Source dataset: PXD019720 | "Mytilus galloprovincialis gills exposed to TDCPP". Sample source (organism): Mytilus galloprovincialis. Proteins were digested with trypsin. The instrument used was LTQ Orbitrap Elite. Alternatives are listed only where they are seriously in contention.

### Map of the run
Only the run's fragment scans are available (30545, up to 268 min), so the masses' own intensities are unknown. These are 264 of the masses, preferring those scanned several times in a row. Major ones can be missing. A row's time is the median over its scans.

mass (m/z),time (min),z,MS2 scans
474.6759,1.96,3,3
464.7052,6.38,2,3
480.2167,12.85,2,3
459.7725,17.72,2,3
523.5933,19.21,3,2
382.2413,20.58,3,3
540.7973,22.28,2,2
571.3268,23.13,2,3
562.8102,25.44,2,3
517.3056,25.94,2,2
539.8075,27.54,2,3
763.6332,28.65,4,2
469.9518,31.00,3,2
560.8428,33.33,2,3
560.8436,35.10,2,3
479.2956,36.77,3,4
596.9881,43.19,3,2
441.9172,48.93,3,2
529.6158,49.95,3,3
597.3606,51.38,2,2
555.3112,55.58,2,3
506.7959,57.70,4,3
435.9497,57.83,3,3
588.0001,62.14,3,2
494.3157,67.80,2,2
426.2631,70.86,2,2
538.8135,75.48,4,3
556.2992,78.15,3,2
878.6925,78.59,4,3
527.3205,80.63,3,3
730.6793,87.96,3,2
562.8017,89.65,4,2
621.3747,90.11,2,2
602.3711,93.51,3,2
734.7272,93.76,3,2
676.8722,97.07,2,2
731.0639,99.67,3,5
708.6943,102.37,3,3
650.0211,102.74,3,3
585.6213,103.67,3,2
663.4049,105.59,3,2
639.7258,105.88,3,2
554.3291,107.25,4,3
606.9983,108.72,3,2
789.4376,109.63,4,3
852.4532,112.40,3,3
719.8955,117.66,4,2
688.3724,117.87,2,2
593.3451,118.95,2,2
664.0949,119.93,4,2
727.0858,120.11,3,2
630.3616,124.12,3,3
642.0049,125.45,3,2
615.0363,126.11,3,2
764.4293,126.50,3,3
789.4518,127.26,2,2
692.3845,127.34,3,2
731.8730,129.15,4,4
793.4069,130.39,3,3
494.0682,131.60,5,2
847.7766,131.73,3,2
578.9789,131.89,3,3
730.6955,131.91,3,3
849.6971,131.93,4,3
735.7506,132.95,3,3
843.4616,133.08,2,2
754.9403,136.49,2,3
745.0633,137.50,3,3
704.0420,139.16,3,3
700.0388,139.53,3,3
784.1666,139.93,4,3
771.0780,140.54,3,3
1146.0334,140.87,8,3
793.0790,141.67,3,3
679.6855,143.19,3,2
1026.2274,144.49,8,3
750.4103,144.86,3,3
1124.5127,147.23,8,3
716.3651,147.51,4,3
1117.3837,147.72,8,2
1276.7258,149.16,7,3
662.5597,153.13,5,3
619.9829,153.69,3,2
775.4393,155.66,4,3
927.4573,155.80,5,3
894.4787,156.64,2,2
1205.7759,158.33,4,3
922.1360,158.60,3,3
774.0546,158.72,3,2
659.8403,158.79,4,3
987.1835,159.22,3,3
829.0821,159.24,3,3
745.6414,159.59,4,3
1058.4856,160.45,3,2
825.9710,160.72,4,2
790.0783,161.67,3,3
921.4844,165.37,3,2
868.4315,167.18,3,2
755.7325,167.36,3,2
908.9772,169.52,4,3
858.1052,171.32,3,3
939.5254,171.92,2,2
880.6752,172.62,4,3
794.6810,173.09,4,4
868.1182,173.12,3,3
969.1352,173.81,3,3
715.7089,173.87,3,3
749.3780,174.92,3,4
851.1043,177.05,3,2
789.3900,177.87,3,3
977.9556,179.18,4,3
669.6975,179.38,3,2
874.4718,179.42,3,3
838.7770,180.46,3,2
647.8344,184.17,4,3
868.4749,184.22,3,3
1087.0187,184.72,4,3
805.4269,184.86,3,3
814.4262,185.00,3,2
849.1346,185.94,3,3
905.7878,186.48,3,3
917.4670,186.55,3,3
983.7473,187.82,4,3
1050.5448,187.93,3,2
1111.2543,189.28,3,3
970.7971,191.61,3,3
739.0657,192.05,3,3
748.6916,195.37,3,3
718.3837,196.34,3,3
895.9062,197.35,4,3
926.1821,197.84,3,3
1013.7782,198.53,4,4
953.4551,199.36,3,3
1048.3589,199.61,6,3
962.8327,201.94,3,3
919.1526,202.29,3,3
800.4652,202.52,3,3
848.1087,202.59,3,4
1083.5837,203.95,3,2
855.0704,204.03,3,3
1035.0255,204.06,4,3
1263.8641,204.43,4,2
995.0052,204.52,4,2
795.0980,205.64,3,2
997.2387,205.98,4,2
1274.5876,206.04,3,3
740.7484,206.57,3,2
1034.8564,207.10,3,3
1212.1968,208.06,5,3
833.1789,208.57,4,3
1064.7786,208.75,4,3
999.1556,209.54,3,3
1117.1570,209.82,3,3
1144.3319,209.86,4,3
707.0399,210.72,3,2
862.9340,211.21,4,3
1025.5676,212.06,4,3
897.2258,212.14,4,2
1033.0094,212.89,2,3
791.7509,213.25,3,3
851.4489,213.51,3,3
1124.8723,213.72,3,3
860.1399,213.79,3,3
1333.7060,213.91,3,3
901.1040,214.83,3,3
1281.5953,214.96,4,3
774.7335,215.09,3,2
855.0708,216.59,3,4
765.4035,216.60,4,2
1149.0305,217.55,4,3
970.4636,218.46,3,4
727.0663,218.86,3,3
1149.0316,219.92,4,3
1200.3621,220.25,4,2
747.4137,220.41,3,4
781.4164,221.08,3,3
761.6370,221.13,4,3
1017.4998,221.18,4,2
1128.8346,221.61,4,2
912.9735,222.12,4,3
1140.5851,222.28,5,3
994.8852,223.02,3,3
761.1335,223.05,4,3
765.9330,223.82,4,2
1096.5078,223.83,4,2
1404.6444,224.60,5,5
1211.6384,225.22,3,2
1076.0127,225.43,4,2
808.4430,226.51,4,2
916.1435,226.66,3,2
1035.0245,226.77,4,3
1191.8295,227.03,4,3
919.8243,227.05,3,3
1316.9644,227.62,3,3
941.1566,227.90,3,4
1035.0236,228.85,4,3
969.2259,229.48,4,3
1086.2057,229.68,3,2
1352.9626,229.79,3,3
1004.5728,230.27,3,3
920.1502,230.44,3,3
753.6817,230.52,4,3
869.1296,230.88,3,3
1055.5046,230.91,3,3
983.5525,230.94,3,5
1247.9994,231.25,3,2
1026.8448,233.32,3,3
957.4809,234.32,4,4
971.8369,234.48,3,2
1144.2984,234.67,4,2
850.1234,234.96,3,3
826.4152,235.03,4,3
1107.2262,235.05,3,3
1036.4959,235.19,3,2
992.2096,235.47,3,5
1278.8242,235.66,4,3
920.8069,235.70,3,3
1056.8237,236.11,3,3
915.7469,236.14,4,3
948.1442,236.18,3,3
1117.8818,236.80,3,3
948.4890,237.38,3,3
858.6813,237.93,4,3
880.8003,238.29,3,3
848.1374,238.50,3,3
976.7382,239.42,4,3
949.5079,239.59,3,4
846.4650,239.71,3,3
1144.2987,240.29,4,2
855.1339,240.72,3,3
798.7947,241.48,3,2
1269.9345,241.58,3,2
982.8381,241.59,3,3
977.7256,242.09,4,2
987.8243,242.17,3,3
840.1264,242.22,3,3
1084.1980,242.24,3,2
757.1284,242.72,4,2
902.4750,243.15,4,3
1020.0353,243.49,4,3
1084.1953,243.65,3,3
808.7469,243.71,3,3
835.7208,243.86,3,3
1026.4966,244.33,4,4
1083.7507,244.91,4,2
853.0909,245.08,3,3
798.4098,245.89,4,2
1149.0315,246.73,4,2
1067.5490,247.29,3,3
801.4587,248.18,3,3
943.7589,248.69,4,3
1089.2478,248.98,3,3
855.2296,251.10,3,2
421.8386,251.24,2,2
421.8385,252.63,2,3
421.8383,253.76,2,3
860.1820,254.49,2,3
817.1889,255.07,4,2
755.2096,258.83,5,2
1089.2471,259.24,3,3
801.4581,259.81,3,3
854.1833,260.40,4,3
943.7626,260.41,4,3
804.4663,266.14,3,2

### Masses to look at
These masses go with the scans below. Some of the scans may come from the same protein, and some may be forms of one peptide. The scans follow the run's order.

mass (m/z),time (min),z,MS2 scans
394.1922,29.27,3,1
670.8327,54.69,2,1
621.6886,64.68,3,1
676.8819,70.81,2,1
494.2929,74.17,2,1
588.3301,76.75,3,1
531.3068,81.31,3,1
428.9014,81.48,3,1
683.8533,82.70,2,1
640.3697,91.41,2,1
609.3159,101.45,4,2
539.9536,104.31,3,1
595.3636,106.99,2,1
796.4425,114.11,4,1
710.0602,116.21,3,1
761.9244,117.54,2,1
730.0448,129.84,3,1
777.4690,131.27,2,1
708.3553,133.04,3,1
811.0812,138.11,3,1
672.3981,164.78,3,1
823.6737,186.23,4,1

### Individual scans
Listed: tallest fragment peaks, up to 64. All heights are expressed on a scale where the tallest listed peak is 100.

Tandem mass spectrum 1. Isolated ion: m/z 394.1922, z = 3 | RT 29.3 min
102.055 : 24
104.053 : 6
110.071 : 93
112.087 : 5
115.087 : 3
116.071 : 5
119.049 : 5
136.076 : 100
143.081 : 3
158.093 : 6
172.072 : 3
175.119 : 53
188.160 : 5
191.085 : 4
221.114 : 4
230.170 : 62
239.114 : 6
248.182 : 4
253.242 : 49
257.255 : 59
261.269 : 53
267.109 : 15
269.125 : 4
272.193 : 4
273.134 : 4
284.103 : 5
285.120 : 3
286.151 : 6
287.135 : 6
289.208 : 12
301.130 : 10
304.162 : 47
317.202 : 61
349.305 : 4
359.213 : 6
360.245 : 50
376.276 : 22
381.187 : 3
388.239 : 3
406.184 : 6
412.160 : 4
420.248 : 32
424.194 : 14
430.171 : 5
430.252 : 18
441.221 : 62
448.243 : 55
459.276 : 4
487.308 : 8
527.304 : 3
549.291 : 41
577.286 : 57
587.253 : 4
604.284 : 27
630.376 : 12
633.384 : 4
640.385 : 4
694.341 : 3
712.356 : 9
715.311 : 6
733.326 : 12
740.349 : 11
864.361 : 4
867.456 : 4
Fragment annotation:
m/z 136.076: imm Y
m/z 110.071: imm H
m/z 230.170: tag ion
m/z 441.221: y_3
m/z 317.202: b_1
m/z 577.286: b_3
m/z 448.243: b_2
m/z 175.119: y_1
m/z 304.162: y_2
m/z 549.291: a_3
m/z 420.248: a_2
m/z 604.284: y_4
m/z 102.055: imm E
m/z 267.109: HE internal
m/z 424.194: y_3-17
m/z 733.326: y_5
m/z 289.208: a_1
m/z 740.349: b_4
m/z 301.130: YH internal
m/z 712.356: a_4
m/z 239.114: HE-28 internal
m/z 104.053: imm M
m/z 158.093: y_1-17
m/z 287.135: y_2-17
m/z 715.311: y_5-18
m/z 286.151: y_2-18
m/z 112.087: imm R-17
m/z 430.171: EYH internal
m/z 864.361: y_6
m/z 587.253: y_4-17
m/z 221.114: y_3^2+
m/z 412.160: EYH-18 internal
m/z 273.134: YH-28 internal
Putative peptide: (tmt)-SMEYHER
Assignment confidence: 99%

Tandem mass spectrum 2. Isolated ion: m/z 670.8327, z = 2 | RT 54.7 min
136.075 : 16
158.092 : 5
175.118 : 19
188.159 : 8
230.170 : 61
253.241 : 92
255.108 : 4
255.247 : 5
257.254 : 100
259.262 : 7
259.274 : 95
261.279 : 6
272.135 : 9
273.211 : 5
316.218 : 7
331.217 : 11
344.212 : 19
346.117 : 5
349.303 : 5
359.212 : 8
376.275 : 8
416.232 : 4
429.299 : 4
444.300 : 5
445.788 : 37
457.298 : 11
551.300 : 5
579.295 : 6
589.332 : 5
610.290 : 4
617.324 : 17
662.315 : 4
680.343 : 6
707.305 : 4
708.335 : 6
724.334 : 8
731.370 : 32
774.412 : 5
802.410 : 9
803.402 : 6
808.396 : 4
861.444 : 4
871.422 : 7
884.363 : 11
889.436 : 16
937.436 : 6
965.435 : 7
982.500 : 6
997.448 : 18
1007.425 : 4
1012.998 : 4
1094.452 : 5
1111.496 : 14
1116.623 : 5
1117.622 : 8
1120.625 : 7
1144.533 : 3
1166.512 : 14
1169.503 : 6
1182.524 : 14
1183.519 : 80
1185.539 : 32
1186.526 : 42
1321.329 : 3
Fragment annotation:
m/z 230.170: tag ion
m/z 731.370: b_4
m/z 175.118: y_1
m/z 344.212: b_1
m/z 997.448: y_8
m/z 617.324: b_3
m/z 136.075: imm Y
m/z 889.436: b_6
m/z 457.298: b_2
m/z 884.363: y_7
m/z 802.410: b_5
m/z 272.135: y_2-17
m/z 724.334: y_6
m/z 871.422: b_6-18
m/z 316.218: a_1
m/z 158.092: y_1-17
m/z 589.332: a_3
m/z 774.412: a_5
m/z 346.117: C(cam)NA internal
m/z 707.305: y_6-17
m/z 610.290: y_5
m/z 861.444: a_6
m/z 429.299: a_2
m/z 662.315: precursor-17^2+
Putative peptide: (tmt)-NLC(cam)NASYNR
Assignment confidence: 99%

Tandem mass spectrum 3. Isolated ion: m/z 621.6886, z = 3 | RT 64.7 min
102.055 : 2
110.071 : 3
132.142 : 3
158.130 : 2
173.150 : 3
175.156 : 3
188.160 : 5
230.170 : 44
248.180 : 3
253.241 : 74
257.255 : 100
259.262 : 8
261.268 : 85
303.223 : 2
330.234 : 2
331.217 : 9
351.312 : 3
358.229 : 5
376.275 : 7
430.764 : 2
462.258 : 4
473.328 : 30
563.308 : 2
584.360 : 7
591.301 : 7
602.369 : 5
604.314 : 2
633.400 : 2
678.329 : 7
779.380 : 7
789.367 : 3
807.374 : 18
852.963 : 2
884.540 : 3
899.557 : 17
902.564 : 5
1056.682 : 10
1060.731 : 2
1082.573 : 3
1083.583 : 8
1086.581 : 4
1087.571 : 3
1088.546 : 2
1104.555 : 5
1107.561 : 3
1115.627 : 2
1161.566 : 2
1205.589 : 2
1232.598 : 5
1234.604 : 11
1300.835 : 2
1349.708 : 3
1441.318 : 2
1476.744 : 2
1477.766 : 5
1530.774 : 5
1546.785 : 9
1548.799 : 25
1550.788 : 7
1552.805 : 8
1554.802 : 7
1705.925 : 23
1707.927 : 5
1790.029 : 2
Fragment annotation:
m/z 230.170: tag ion
m/z 473.328: y_2
m/z 807.374: b_5
m/z 1056.682: y_5
m/z 331.217: b_1
m/z 678.329: b_4
m/z 591.301: b_3
m/z 584.360: y_3-18
m/z 376.275: y_1
m/z 779.380: a_5
m/z 602.369: y_3
m/z 462.258: b_2
m/z 789.367: b_5-18
m/z 563.308: a_3
m/z 102.055: imm E
m/z 303.223: a_1
Putative peptide: (tmt)-TMESEPK(tmt)EPK(tmt)
Assignment confidence: 99%

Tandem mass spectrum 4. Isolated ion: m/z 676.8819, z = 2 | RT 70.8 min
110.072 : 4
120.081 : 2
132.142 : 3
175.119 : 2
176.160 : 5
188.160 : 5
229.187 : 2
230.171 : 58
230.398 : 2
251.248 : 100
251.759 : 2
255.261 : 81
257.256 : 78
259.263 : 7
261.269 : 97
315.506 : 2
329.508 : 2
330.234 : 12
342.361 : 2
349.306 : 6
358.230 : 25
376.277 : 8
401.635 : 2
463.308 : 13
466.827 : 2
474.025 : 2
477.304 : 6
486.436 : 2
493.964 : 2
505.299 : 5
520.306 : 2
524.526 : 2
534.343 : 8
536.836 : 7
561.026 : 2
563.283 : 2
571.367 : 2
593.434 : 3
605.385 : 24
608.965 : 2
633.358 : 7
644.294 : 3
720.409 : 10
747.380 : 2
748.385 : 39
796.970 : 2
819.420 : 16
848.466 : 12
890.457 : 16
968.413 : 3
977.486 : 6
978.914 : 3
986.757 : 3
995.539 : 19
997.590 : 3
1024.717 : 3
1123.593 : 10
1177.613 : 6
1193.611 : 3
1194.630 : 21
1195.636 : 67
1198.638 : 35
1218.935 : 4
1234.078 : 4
Fragment annotation:
m/z 230.171: tag ion
m/z 748.385: b_4
m/z 358.230: b_1
m/z 605.385: y_4
m/z 995.539: y_7
m/z 819.420: b_5
m/z 890.457: b_6
m/z 463.308: y_2
m/z 330.234: a_1
m/z 848.466: y_6
m/z 720.409: y_5
m/z 534.343: y_3
m/z 376.277: y_1
m/z 633.358: b_3
m/z 477.304: a_2
m/z 977.486: b_7
m/z 505.299: b_2
m/z 120.081: imm F
Putative peptide: (tmt)-QFQDAASK(tmt)
Assignment confidence: 99%

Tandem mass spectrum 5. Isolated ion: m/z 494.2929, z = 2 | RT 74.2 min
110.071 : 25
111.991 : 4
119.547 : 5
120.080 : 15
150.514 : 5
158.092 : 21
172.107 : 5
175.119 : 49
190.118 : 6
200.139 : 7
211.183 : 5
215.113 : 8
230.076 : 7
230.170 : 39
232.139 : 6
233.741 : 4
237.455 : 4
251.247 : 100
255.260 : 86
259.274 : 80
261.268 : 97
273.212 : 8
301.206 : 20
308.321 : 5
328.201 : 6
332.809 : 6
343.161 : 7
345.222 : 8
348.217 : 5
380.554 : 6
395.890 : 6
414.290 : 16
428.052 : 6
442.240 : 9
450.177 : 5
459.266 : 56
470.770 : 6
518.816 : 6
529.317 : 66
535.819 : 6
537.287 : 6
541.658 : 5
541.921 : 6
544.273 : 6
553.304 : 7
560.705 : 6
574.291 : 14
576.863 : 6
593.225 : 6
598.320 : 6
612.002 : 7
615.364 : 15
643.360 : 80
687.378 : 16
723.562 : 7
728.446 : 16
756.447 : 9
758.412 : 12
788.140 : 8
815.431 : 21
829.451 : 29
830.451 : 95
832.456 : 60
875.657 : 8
Fragment annotation:
m/z 643.360: b_4
m/z 529.317: b_3
m/z 459.266: y_4
m/z 175.119: y_1
m/z 230.170: tag ion
m/z 158.092: y_1-17
m/z 301.206: b_1
m/z 728.446: a_5
m/z 414.290: b_2
m/z 687.378: y_6
m/z 615.364: a_4
m/z 574.291: y_5
m/z 442.240: y_4-17
m/z 756.447: b_5
m/z 345.222: y_3
m/z 215.113: y_2-17
m/z 273.212: a_1
m/z 343.161: LDN internal
m/z 232.139: y_2
m/z 328.201: y_3-17
Putative peptide: (tmt)-ALDNLGR
Assignment confidence: 99%

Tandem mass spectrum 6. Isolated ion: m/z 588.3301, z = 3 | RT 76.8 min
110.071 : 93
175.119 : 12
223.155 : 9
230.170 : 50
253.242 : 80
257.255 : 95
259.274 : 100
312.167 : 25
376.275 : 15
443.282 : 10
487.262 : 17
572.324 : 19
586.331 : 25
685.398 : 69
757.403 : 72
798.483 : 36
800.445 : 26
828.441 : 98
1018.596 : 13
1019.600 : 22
Fragment annotation:
m/z 828.441: b_6
m/z 110.071: imm H
m/z 757.403: b_5
m/z 685.398: y_7
m/z 230.170: tag ion
m/z 798.483: y_8
m/z 800.445: a_6
m/z 586.331: y_6
m/z 312.167: y_3-17
m/z 572.324: b_3
m/z 487.262: y_5
m/z 175.119: y_1
m/z 443.282: b_2
Putative peptide: (tmt)-NVEQGAHIVVGTPGR
Assignment confidence: 99%

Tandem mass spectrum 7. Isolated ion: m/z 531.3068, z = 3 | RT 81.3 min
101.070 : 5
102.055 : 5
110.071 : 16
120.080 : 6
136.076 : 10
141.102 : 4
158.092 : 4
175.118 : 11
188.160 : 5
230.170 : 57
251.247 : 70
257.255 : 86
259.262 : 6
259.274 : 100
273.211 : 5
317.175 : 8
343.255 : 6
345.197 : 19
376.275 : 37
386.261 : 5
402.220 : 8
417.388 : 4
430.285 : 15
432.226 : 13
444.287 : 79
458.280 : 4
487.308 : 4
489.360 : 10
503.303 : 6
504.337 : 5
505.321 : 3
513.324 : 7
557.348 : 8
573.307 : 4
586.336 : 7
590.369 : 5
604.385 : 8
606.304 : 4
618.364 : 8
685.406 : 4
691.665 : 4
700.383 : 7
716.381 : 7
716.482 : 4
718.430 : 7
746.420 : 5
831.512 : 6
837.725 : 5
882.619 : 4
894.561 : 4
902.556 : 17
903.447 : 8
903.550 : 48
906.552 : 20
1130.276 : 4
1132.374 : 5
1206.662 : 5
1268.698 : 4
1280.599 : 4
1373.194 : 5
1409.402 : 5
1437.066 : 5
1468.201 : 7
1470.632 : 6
Fragment annotation:
m/z 230.170: tag ion
m/z 376.275: y_1
m/z 430.285: b_2
m/z 489.360: y_2
m/z 604.385: y_3
m/z 618.364: b_4
m/z 718.430: y_4
m/z 513.324: b_3-18
m/z 343.255: b_1
m/z 746.420: b_5
m/z 101.070: imm Q
m/z 590.369: a_4
m/z 573.307: y_8-17^2+
Putative peptide: (tmt)-ISTSQQNDLK(tmt)
Assignment confidence: 90%

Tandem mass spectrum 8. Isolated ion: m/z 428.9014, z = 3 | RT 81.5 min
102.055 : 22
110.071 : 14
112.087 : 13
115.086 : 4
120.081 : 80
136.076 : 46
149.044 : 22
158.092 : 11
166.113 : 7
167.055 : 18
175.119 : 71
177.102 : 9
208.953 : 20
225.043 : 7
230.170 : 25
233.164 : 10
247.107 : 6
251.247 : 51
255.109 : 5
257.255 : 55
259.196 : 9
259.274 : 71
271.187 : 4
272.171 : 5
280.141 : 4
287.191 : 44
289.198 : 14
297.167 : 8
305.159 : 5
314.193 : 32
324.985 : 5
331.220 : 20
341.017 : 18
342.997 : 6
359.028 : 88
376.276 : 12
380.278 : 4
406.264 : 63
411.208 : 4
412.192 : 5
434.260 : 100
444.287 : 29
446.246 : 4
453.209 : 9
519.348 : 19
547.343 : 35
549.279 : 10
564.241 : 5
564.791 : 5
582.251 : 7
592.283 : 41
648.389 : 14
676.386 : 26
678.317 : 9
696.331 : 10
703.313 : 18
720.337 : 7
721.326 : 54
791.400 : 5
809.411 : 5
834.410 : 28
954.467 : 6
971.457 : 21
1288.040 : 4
Fragment annotation:
m/z 434.260: b_2
m/z 120.081: imm F
m/z 175.119: y_1
m/z 406.264: a_2
m/z 721.326: y_5-17
m/z 136.076: imm Y
m/z 287.191: b_1
m/z 592.283: y_4-17
m/z 547.343: b_3
m/z 314.193: y_2-17
m/z 834.410: y_6-17
m/z 676.386: b_4
m/z 230.170: tag ion
m/z 102.055: imm E
m/z 331.220: y_2
m/z 519.348: a_3
m/z 648.389: a_4
m/z 112.087: imm R-17
m/z 158.092: y_1-17
m/z 259.196: a_1
m/z 166.113: y_2^2+
m/z 720.337: y_5-18
m/z 954.467: b_6
m/z 564.241: EYDR internal
m/z 305.159: y_4^2+
m/z 446.246: y_3
Putative peptide: (tmt)-GFLEYDRR
Assignment confidence: 99%

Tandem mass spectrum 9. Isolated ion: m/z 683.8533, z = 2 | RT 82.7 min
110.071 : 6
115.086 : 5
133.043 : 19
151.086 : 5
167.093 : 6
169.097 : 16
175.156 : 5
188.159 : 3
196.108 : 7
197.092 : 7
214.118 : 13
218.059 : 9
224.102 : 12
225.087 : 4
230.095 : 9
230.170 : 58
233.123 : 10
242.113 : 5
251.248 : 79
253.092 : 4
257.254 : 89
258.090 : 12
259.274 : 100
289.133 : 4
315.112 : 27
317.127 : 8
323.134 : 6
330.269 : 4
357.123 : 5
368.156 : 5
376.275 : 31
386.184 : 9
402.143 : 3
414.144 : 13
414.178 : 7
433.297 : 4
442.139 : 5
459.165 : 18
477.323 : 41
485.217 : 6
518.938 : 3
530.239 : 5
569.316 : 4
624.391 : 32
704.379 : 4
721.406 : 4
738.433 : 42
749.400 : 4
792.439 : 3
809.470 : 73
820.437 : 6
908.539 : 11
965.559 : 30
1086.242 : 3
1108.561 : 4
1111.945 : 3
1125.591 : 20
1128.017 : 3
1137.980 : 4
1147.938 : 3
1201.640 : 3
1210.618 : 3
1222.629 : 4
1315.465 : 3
Fragment annotation: none
Putative peptide: no reliable match

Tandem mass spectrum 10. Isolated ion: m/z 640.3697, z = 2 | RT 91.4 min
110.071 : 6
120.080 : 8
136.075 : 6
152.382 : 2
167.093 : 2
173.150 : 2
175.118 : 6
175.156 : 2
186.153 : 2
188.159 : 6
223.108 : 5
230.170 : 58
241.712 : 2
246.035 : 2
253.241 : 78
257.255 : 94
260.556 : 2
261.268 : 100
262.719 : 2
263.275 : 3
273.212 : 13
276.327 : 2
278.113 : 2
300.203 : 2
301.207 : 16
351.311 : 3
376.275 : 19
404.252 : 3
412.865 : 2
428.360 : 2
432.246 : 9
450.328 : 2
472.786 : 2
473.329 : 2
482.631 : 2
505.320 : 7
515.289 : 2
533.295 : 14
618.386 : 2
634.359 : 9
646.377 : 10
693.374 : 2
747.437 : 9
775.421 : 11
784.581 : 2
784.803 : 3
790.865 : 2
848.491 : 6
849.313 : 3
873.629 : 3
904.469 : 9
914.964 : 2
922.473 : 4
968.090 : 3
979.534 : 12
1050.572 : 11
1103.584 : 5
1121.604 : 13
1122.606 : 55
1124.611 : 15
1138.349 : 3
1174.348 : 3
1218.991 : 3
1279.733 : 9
Fragment annotation:
m/z 230.170: tag ion
m/z 376.275: y_1
m/z 301.207: b_1
m/z 533.295: b_3
m/z 273.212: a_1
m/z 979.534: y_6
m/z 775.421: b_5
m/z 646.377: b_4
m/z 747.437: y_4
m/z 432.246: b_2
m/z 1279.733: precursor
m/z 904.469: b_6
m/z 634.359: y_3
m/z 505.320: y_2
m/z 848.491: y_5
m/z 404.252: a_2
m/z 618.386: a_4
m/z 515.289: b_3-18
Putative peptide: (tmt)-AMTLEEK(tmt)
Assignment confidence: 99%

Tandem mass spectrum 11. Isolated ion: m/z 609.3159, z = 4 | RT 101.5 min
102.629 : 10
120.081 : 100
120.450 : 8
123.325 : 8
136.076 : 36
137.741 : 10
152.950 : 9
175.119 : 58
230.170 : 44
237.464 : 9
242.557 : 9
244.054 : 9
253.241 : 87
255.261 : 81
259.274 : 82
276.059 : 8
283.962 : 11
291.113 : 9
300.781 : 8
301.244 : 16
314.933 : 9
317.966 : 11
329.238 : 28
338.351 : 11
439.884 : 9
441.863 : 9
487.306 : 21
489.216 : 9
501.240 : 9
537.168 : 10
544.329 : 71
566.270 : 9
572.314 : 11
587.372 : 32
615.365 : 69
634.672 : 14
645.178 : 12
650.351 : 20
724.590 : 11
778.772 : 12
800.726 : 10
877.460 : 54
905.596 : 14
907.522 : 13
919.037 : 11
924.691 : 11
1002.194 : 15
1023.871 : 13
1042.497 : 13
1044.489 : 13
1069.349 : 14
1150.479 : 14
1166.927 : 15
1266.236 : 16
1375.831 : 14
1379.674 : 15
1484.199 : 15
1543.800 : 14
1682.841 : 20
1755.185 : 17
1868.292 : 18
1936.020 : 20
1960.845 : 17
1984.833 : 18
Fragment annotation:
m/z 120.081: imm F
m/z 544.329: b_4
m/z 615.365: b_5
m/z 175.119: y_1
m/z 877.460: b_7
m/z 230.170: tag ion
m/z 136.076: imm Y
m/z 587.372: a_5
m/z 329.238: b_1
m/z 487.306: b_3
m/z 301.244: a_1
m/z 907.522: y_5
Putative peptide: (tmt)-VTGGAFDYTDDRYK(tmt)PDR
Assignment confidence: 90%

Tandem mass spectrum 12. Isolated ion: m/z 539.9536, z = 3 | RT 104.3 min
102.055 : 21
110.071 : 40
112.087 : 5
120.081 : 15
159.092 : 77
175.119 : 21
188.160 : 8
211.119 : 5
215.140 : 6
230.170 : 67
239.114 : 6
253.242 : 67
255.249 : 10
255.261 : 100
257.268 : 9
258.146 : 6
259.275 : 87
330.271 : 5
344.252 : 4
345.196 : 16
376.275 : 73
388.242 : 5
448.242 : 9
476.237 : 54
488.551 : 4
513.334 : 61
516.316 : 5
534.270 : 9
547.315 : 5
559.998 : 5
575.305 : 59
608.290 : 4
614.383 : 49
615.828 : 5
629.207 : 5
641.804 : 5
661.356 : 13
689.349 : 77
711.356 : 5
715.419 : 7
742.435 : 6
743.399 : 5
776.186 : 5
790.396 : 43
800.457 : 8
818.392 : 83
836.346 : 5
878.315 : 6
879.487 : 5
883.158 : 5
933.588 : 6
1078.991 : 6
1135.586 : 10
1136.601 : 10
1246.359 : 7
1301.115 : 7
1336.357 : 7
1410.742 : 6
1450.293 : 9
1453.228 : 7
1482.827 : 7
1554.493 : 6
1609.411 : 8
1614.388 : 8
Fragment annotation:
m/z 818.392: b_5
m/z 689.349: b_4
m/z 159.092: imm W
m/z 376.275: y_1
m/z 230.170: tag ion
m/z 513.334: y_2
m/z 575.305: b_3
m/z 476.237: b_2
m/z 614.383: y_3
m/z 790.396: a_5
m/z 110.071: imm H
m/z 102.055: imm E
m/z 345.196: b_1
m/z 661.356: a_4
m/z 448.242: a_2
m/z 800.457: y_4
m/z 239.114: TH internal
m/z 547.315: a_3
m/z 211.119: TH-28 internal
Putative peptide: (tmt)-DMVNEWTHK(tmt)
Assignment confidence: 99%

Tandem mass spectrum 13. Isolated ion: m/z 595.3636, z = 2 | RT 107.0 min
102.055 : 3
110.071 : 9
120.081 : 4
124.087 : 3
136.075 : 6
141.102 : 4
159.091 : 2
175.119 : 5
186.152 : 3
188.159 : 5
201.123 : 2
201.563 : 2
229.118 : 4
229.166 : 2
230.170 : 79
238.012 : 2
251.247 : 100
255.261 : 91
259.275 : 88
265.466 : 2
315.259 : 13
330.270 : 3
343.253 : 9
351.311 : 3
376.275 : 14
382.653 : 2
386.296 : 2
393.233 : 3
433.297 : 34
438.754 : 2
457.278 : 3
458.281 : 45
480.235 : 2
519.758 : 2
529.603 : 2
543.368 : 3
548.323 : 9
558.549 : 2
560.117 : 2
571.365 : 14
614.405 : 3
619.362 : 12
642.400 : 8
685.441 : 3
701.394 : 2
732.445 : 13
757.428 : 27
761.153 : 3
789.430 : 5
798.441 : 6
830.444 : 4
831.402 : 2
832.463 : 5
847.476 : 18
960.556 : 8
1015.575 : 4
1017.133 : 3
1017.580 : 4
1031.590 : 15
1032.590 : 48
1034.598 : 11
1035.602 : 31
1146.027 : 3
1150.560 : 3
Fragment annotation:
m/z 230.170: tag ion
m/z 458.281: b_2
m/z 433.297: y_2
m/z 757.428: b_5
m/z 847.476: y_6
m/z 376.275: y_1
m/z 571.365: b_3
m/z 732.445: y_5
m/z 315.259: a_1
m/z 619.362: y_4
m/z 548.323: y_3
m/z 343.253: b_1
m/z 642.400: b_4
m/z 830.444: y_6-17
m/z 614.405: a_4
m/z 543.368: a_3
Putative peptide: (tmt)-IDIADGK(tmt)
Assignment confidence: 90%

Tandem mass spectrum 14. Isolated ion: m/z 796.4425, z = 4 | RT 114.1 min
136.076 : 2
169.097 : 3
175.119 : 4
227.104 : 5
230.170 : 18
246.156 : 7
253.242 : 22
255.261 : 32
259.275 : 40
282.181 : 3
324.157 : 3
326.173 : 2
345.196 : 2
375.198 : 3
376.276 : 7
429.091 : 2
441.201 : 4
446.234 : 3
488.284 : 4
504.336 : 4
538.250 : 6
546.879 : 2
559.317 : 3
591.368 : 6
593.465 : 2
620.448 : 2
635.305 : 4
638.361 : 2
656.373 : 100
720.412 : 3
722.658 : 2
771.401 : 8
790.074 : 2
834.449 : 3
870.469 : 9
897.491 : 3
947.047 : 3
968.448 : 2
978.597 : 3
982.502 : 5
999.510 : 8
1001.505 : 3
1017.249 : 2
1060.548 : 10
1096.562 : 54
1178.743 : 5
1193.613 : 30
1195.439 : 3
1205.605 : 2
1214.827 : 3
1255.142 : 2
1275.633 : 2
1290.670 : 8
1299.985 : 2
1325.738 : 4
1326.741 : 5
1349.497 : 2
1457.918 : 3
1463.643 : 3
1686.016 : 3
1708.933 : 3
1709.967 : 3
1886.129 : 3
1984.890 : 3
Fragment annotation:
m/z 656.373: y_6
m/z 1096.562: y_10
m/z 1193.613: y_11
m/z 230.170: tag ion
m/z 870.469: y_8
m/z 771.401: y_7
m/z 999.510: y_9
m/z 1290.670: y_12
m/z 246.156: y_2
m/z 538.250: PPEVD internal
m/z 227.104: EP internal
m/z 441.201: PEVD internal
m/z 175.119: y_1
m/z 488.284: y_4
m/z 635.305: PPPEVD internal
m/z 978.597: b_4
m/z 559.317: y_5
m/z 947.047: b_10^2+
m/z 324.157: EPP internal
m/z 169.097: PA internal
m/z 375.198: y_3
m/z 282.181: PAI internal
m/z 326.173: PEV internal
m/z 136.076: imm Y
m/z 638.361: y_6-18
m/z 345.196: b_1
Putative peptide: (tmt)-DIYK(tmt)K(tmt)PTTEEPPPEVDPAIEAR
Assignment confidence: 99%

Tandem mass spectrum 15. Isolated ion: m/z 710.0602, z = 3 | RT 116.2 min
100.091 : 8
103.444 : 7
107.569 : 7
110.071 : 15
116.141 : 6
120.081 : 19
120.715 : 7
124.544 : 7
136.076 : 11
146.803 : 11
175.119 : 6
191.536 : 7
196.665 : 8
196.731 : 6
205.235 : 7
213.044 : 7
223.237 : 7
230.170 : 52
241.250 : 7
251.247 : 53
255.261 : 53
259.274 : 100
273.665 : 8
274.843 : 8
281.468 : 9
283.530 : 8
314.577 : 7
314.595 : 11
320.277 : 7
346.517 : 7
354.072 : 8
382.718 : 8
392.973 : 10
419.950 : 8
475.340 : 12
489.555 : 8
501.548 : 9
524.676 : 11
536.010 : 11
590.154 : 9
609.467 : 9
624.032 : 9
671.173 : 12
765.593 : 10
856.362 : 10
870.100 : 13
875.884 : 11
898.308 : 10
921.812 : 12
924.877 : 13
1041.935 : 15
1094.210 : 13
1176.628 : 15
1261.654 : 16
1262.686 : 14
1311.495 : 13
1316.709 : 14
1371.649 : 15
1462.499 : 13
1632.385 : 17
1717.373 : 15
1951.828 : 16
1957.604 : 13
Fragment annotation: none
Putative peptide: no peptide assigned

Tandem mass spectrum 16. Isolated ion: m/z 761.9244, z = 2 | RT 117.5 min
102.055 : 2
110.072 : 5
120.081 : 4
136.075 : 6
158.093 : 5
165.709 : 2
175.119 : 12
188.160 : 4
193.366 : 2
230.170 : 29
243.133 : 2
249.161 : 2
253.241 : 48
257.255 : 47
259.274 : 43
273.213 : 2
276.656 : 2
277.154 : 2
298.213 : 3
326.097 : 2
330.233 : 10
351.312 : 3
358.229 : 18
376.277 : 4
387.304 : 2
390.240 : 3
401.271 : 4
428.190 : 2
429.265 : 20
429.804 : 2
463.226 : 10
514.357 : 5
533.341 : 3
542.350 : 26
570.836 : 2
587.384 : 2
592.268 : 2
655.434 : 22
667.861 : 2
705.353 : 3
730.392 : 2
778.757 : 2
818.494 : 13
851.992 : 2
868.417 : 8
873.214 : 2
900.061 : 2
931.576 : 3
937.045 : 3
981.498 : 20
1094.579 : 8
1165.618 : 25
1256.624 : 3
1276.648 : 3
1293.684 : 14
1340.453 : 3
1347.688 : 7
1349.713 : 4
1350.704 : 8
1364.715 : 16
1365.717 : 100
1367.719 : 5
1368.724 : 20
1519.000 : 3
Fragment annotation:
m/z 230.170: tag ion
m/z 542.350: b_3
m/z 1165.618: y_11
m/z 655.434: b_4
m/z 429.265: b_2
m/z 981.498: y_9
m/z 358.229: b_1
m/z 818.494: b_5
m/z 175.119: y_1
m/z 463.226: y_5
m/z 330.233: a_1
m/z 868.417: y_8
m/z 1094.579: y_10
m/z 136.075: imm Y
m/z 158.093: y_1-17
m/z 514.357: a_3
m/z 401.271: a_2
m/z 705.353: y_7
m/z 298.213: AII internal
m/z 390.240: IIY internal
m/z 931.576: b_6
m/z 592.268: y_6
m/z 102.055: imm E
Putative peptide: (tmt)-QAIIYLEGGSSR
Assignment confidence: 99%

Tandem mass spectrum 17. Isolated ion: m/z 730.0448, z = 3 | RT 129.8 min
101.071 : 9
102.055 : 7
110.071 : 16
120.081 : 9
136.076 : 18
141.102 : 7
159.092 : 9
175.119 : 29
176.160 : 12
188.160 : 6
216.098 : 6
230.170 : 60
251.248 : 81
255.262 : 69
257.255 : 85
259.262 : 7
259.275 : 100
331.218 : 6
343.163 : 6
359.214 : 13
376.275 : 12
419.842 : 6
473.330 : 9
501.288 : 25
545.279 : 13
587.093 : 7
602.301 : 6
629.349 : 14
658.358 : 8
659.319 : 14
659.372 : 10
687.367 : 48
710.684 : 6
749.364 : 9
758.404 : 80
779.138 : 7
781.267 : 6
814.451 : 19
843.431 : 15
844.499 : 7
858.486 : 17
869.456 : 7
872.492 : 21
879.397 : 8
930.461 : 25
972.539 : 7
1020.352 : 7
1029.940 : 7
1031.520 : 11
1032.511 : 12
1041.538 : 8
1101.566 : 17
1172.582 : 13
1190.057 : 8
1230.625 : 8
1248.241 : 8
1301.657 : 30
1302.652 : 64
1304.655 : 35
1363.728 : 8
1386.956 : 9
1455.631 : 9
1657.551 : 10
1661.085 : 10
Fragment annotation:
m/z 758.404: b_5
m/z 230.170: tag ion
m/z 687.367: b_4
m/z 175.119: y_1
m/z 930.461: y_9
m/z 501.288: b_3
m/z 843.431: y_8
m/z 659.319: y_13^2+
m/z 359.214: b_1
m/z 1031.520: y_10
m/z 659.372: a_4
m/z 101.071: imm Q
m/z 159.092: imm W
m/z 102.055: imm E
m/z 972.539: b_7
m/z 331.218: a_1
Putative peptide: (tmt)-EAAWAITNATSGGSPEQIR
Assignment confidence: 99%
Another precursor seems to contribute: (tmt)-ENEGPLTAMLR/2 at m/z 730.39, with b_3 602.301, y_8 858.486, b_6 869.456, b_8 1041.538, y_10 1101.566, b_9 1172.582

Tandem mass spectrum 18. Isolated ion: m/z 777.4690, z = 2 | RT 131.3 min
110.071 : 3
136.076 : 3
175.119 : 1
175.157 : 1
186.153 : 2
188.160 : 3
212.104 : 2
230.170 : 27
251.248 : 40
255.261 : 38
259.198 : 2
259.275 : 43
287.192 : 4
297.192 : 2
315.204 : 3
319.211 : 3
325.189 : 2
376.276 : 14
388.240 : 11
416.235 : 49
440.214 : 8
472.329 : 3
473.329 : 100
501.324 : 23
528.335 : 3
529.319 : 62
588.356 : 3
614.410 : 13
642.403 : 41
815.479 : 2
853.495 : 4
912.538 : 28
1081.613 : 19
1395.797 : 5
Fragment annotation:
m/z 473.329: y_2
m/z 529.319: b_3
m/z 416.235: b_2
m/z 642.403: b_4
m/z 912.538: y_7
m/z 230.170: tag ion
m/z 501.324: a_3
m/z 1081.613: b_9
m/z 376.276: y_1
m/z 614.410: a_4
m/z 388.240: a_2
m/z 440.214: PGGLD internal
m/z 287.192: b_1
m/z 853.495: b_7
m/z 588.356: y_3
m/z 259.198: a_1
m/z 815.479: y_6
m/z 212.104: PGG internal
m/z 325.189: IPGG internal
Putative peptide: (tmt)-GEIIPGGLDPK(tmt)
Assignment confidence: 99%

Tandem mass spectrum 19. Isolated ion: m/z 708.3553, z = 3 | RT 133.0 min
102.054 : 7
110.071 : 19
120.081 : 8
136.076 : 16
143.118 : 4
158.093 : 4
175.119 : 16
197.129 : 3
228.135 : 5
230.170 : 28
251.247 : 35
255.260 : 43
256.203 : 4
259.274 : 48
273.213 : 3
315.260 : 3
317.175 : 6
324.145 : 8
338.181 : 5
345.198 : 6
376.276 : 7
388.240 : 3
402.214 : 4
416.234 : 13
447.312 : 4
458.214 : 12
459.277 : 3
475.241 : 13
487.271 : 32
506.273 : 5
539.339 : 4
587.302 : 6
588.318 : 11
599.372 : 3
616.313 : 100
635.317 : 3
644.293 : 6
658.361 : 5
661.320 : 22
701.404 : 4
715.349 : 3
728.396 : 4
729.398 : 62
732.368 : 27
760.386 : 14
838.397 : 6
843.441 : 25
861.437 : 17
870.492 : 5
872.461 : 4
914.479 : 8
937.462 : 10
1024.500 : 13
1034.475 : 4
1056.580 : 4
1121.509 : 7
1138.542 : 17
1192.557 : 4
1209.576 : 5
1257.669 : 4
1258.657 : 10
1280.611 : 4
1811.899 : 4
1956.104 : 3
Fragment annotation:
m/z 616.313: b_4
m/z 729.398: b_5
m/z 487.271: b_3
m/z 230.170: tag ion
m/z 843.441: b_6
m/z 661.320: y_4
m/z 110.071: imm H
m/z 1138.542: y_8
m/z 861.437: y_6
m/z 136.076: imm Y
m/z 175.119: y_1
m/z 760.386: y_5
m/z 475.241: y_3
m/z 416.234: b_2
m/z 1024.500: y_7
m/z 458.214: y_3-17
m/z 588.318: a_4
m/z 324.145: WH internal
m/z 914.479: b_7
m/z 1121.509: y_8-17
m/z 102.054: imm E
m/z 345.198: b_1
m/z 644.293: y_4-17
m/z 338.181: y_2
m/z 1209.576: y_9
m/z 228.135: LN internal
m/z 701.404: a_5
m/z 1192.557: y_9-17
m/z 158.093: y_1-17
m/z 1280.611: y_10
m/z 459.277: a_3
m/z 388.240: a_2
Putative peptide: (tmt)-DAAELNAANYTVWHYR
Assignment confidence: 99%

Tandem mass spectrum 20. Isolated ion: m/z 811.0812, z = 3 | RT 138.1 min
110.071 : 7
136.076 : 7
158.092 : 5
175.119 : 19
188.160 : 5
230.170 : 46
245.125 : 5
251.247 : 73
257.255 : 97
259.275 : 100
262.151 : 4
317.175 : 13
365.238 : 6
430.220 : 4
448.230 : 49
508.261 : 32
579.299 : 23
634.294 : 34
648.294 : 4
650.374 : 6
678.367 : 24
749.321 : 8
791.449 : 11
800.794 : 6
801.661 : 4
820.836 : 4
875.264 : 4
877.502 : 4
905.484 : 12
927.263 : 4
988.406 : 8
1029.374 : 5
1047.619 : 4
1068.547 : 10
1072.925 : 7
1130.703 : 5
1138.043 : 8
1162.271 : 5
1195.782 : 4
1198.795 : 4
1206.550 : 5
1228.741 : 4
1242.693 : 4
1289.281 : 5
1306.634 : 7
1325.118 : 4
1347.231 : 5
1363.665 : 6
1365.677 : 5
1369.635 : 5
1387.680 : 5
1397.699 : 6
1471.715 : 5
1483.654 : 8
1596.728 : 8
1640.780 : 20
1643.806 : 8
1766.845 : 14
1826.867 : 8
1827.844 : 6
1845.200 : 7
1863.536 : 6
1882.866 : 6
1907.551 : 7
Fragment annotation:
m/z 448.230: y_3
m/z 230.170: tag ion
m/z 634.294: y_5
m/z 508.261: b_2
m/z 678.367: b_4
m/z 579.299: b_3
m/z 1640.780: y_11
m/z 175.119: y_1
m/z 905.484: b_6
m/z 791.449: b_5
m/z 1068.547: b_7
m/z 749.321: y_6
m/z 988.406: y_8-18
m/z 136.076: imm Y
m/z 1363.665: y_9
m/z 365.238: a_1
m/z 650.374: a_4
m/z 158.092: y_1-17
m/z 245.125: y_2-17
m/z 262.151: y_2
m/z 430.220: y_3-18
m/z 877.502: a_6
Putative peptide: (tmt)-YDAVLNYK(tmt)QEDADWSR
Assignment confidence: 99%

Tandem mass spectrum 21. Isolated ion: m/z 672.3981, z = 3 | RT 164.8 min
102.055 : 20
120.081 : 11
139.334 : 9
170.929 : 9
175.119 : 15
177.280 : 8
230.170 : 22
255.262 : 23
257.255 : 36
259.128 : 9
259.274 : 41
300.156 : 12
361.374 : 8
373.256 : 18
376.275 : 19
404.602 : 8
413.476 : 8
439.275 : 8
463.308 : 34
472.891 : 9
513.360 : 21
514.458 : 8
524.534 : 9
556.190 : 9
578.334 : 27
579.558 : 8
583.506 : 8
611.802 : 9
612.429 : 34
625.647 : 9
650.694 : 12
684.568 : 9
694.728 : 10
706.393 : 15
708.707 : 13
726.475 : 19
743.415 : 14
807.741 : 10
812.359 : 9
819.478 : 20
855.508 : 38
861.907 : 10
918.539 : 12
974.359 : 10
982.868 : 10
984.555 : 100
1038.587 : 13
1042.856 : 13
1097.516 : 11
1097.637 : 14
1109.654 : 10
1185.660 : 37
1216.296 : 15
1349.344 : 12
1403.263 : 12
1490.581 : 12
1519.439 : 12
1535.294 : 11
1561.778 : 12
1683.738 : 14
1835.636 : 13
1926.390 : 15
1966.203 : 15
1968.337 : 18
Fragment annotation:
m/z 984.555: b_7
m/z 855.508: b_6
m/z 612.429: b_4
m/z 463.308: y_2
m/z 578.334: y_3
m/z 230.170: tag ion
m/z 513.360: b_3
m/z 819.478: y_5
m/z 102.055: imm E
m/z 376.275: y_1
m/z 726.475: b_5
m/z 706.393: y_4
m/z 1097.637: b_8
m/z 918.539: y_6
Putative peptide: (tmt)-IGIVNEELVLQDSK(tmt)
Assignment confidence: 99%

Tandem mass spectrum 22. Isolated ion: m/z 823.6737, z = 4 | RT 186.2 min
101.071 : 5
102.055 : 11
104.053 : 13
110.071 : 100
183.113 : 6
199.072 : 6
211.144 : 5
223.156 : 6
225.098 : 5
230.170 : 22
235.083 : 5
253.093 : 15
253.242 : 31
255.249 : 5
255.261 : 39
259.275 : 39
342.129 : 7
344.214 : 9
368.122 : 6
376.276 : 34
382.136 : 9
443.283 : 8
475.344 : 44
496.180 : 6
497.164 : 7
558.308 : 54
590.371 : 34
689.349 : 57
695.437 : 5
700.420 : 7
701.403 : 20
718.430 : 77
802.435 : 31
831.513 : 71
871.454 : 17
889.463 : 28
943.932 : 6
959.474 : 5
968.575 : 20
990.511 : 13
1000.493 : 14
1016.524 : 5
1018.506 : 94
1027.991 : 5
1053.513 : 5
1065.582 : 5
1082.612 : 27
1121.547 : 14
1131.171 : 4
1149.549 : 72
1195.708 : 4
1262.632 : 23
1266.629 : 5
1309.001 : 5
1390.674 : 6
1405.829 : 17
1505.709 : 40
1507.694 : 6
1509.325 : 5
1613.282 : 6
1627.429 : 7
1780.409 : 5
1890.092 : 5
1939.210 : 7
Fragment annotation:
m/z 110.071: imm H
m/z 1018.506: b_7
m/z 718.430: y_4
m/z 1149.549: b_8
m/z 831.513: y_5
m/z 689.349: b_4
m/z 558.308: b_3
m/z 475.344: y_2
m/z 1505.709: b_11
m/z 376.276: y_1
m/z 590.371: y_3
m/z 802.435: b_5
m/z 889.463: b_6
m/z 1082.612: y_7
m/z 1262.632: b_9
m/z 230.170: tag ion
m/z 701.403: y_4-17
m/z 968.575: y_6
m/z 871.454: b_6-18
m/z 1405.829: y_10
m/z 253.093: DH internal
m/z 1121.547: a_8
m/z 1000.493: b_7-18
m/z 990.511: a_7
m/z 104.053: imm M
m/z 102.055: imm E
m/z 344.214: b_1
m/z 382.136: HDE internal
m/z 443.283: b_2
m/z 700.420: y_4-18
m/z 497.164: DHDE internal
m/z 342.129: DEP internal
m/z 368.122: DHD internal
m/z 943.932: b_14^2+
m/z 496.180: QDHD internal
m/z 1065.582: y_7-17
m/z 225.098: DH-28 internal
m/z 101.071: imm Q
m/z 211.144: PI internal
m/z 1195.708: y_8
Putative peptide: (tmt)-NVDMLSEMIQDHDEPILNHLQDVK(tmt)
Assignment confidence: 99%

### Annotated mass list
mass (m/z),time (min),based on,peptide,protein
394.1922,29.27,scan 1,(tmt)-SMEYHER,Outer dynein arm-docking complex subunit 4 (A0A8B6DRX3)
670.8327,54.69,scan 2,(tmt)-NLC(cam)NASYNR,Uncharacterized protein (A0A8B6G9Y3)
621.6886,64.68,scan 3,(tmt)-TMESEPK(tmt)EPK(tmt),Glutamine synthetase (A0A8B6F225)
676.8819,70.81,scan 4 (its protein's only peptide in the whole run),(tmt)-QFQDAASK(tmt),TIR domain-containing protein (A0A8B6FZ68) (rests on one peptide)
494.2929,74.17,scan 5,(tmt)-ALDNLGR,Outer dynein arm-docking complex subunit 4 (A0A8B6DRX3)
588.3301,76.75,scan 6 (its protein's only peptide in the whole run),(tmt)-NVEQGAHIVVGTPGR,RNA helicase (A0A8B6CE51) (rests on one peptide)
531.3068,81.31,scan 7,(tmt)-ISTSQQNDLK(tmt),Inositol-1-monophosphatase (A0A8B6HF76)
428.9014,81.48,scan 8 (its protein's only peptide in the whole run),(tmt)-GFLEYDRR,BAT2 N-terminal domain-containing protein (A0A8B6FTL8) (rests on one peptide)
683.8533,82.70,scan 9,no label,-
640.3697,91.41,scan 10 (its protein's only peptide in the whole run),(tmt)-AMTLEEK(tmt),Diaphanous 2 (A0A8B6H362) (rests on one peptide)
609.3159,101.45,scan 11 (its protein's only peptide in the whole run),(tmt)-VTGGAFDYTDDRYK(tmt)PDR,Uncharacterized protein (A0A8B6DMI2) (rests on one peptide)
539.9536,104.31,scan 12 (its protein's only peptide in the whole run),(tmt)-DMVNEWTHK(tmt),Charged multivesicular body protein 3 (A0A8B6DAR3) (rests on one peptide)
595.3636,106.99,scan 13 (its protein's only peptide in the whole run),(tmt)-IDIADGK(tmt),B box-type domain-containing protein (A0A8B6BX35) (rests on one peptide)
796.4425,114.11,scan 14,(tmt)-DIYK(tmt)K(tmt)PTTEEPPPEVDPAIEAR,a variant or close relative of Glucosidase 2 subunit beta (A0A8B6BHJ8)
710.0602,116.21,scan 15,no label,-
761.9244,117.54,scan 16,(tmt)-QAIIYLEGGSSR,Inositol-1-monophosphatase (A0A8B6HF76)
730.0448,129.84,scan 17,(tmt)-EAAWAITNATSGGSPEQIR,Importin subunit alpha (A0A8B6EZB4)
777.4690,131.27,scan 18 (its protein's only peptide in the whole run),(tmt)-GEIIPGGLDPK(tmt),2-oxoisovalerate dehydrogenase subunit alpha (A0A8B6FVV4) (rests on one peptide)
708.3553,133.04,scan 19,(tmt)-DAAELNAANYTVWHYR,Protein farnesyltransferase/geranylgeranyltransferase type-1 subunit alpha (A0A8B6D1H1)
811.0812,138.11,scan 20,(tmt)-YDAVLNYK(tmt)QEDADWSR,Aubergine (A0A8B6G8F3)
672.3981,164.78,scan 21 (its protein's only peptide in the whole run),(tmt)-IGIVNEELVLQDSK(tmt),Twinfilin (A0A8B6FGA4) (rests on one peptide)
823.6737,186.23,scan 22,(tmt)-NVDMLSEMIQDHDEPILNHLQDVK(tmt),Nucleosome assembly protein 1-like 1 (A0A8B6DP34)

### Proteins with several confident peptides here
- Scans 1 and 5: 2 peptides of Outer dynein arm-docking complex subunit 4 (MGAL_10B020476, A0A8B6DRX3). These scans cover residues 362-368 and 385-391 of its 674 residues.
- Scans 7 and 16: 2 peptides of Inositol-1-monophosphatase (MGAL_10B085758, A0A8B6HF76). These scans cover residues 132-153 of its 260 residues.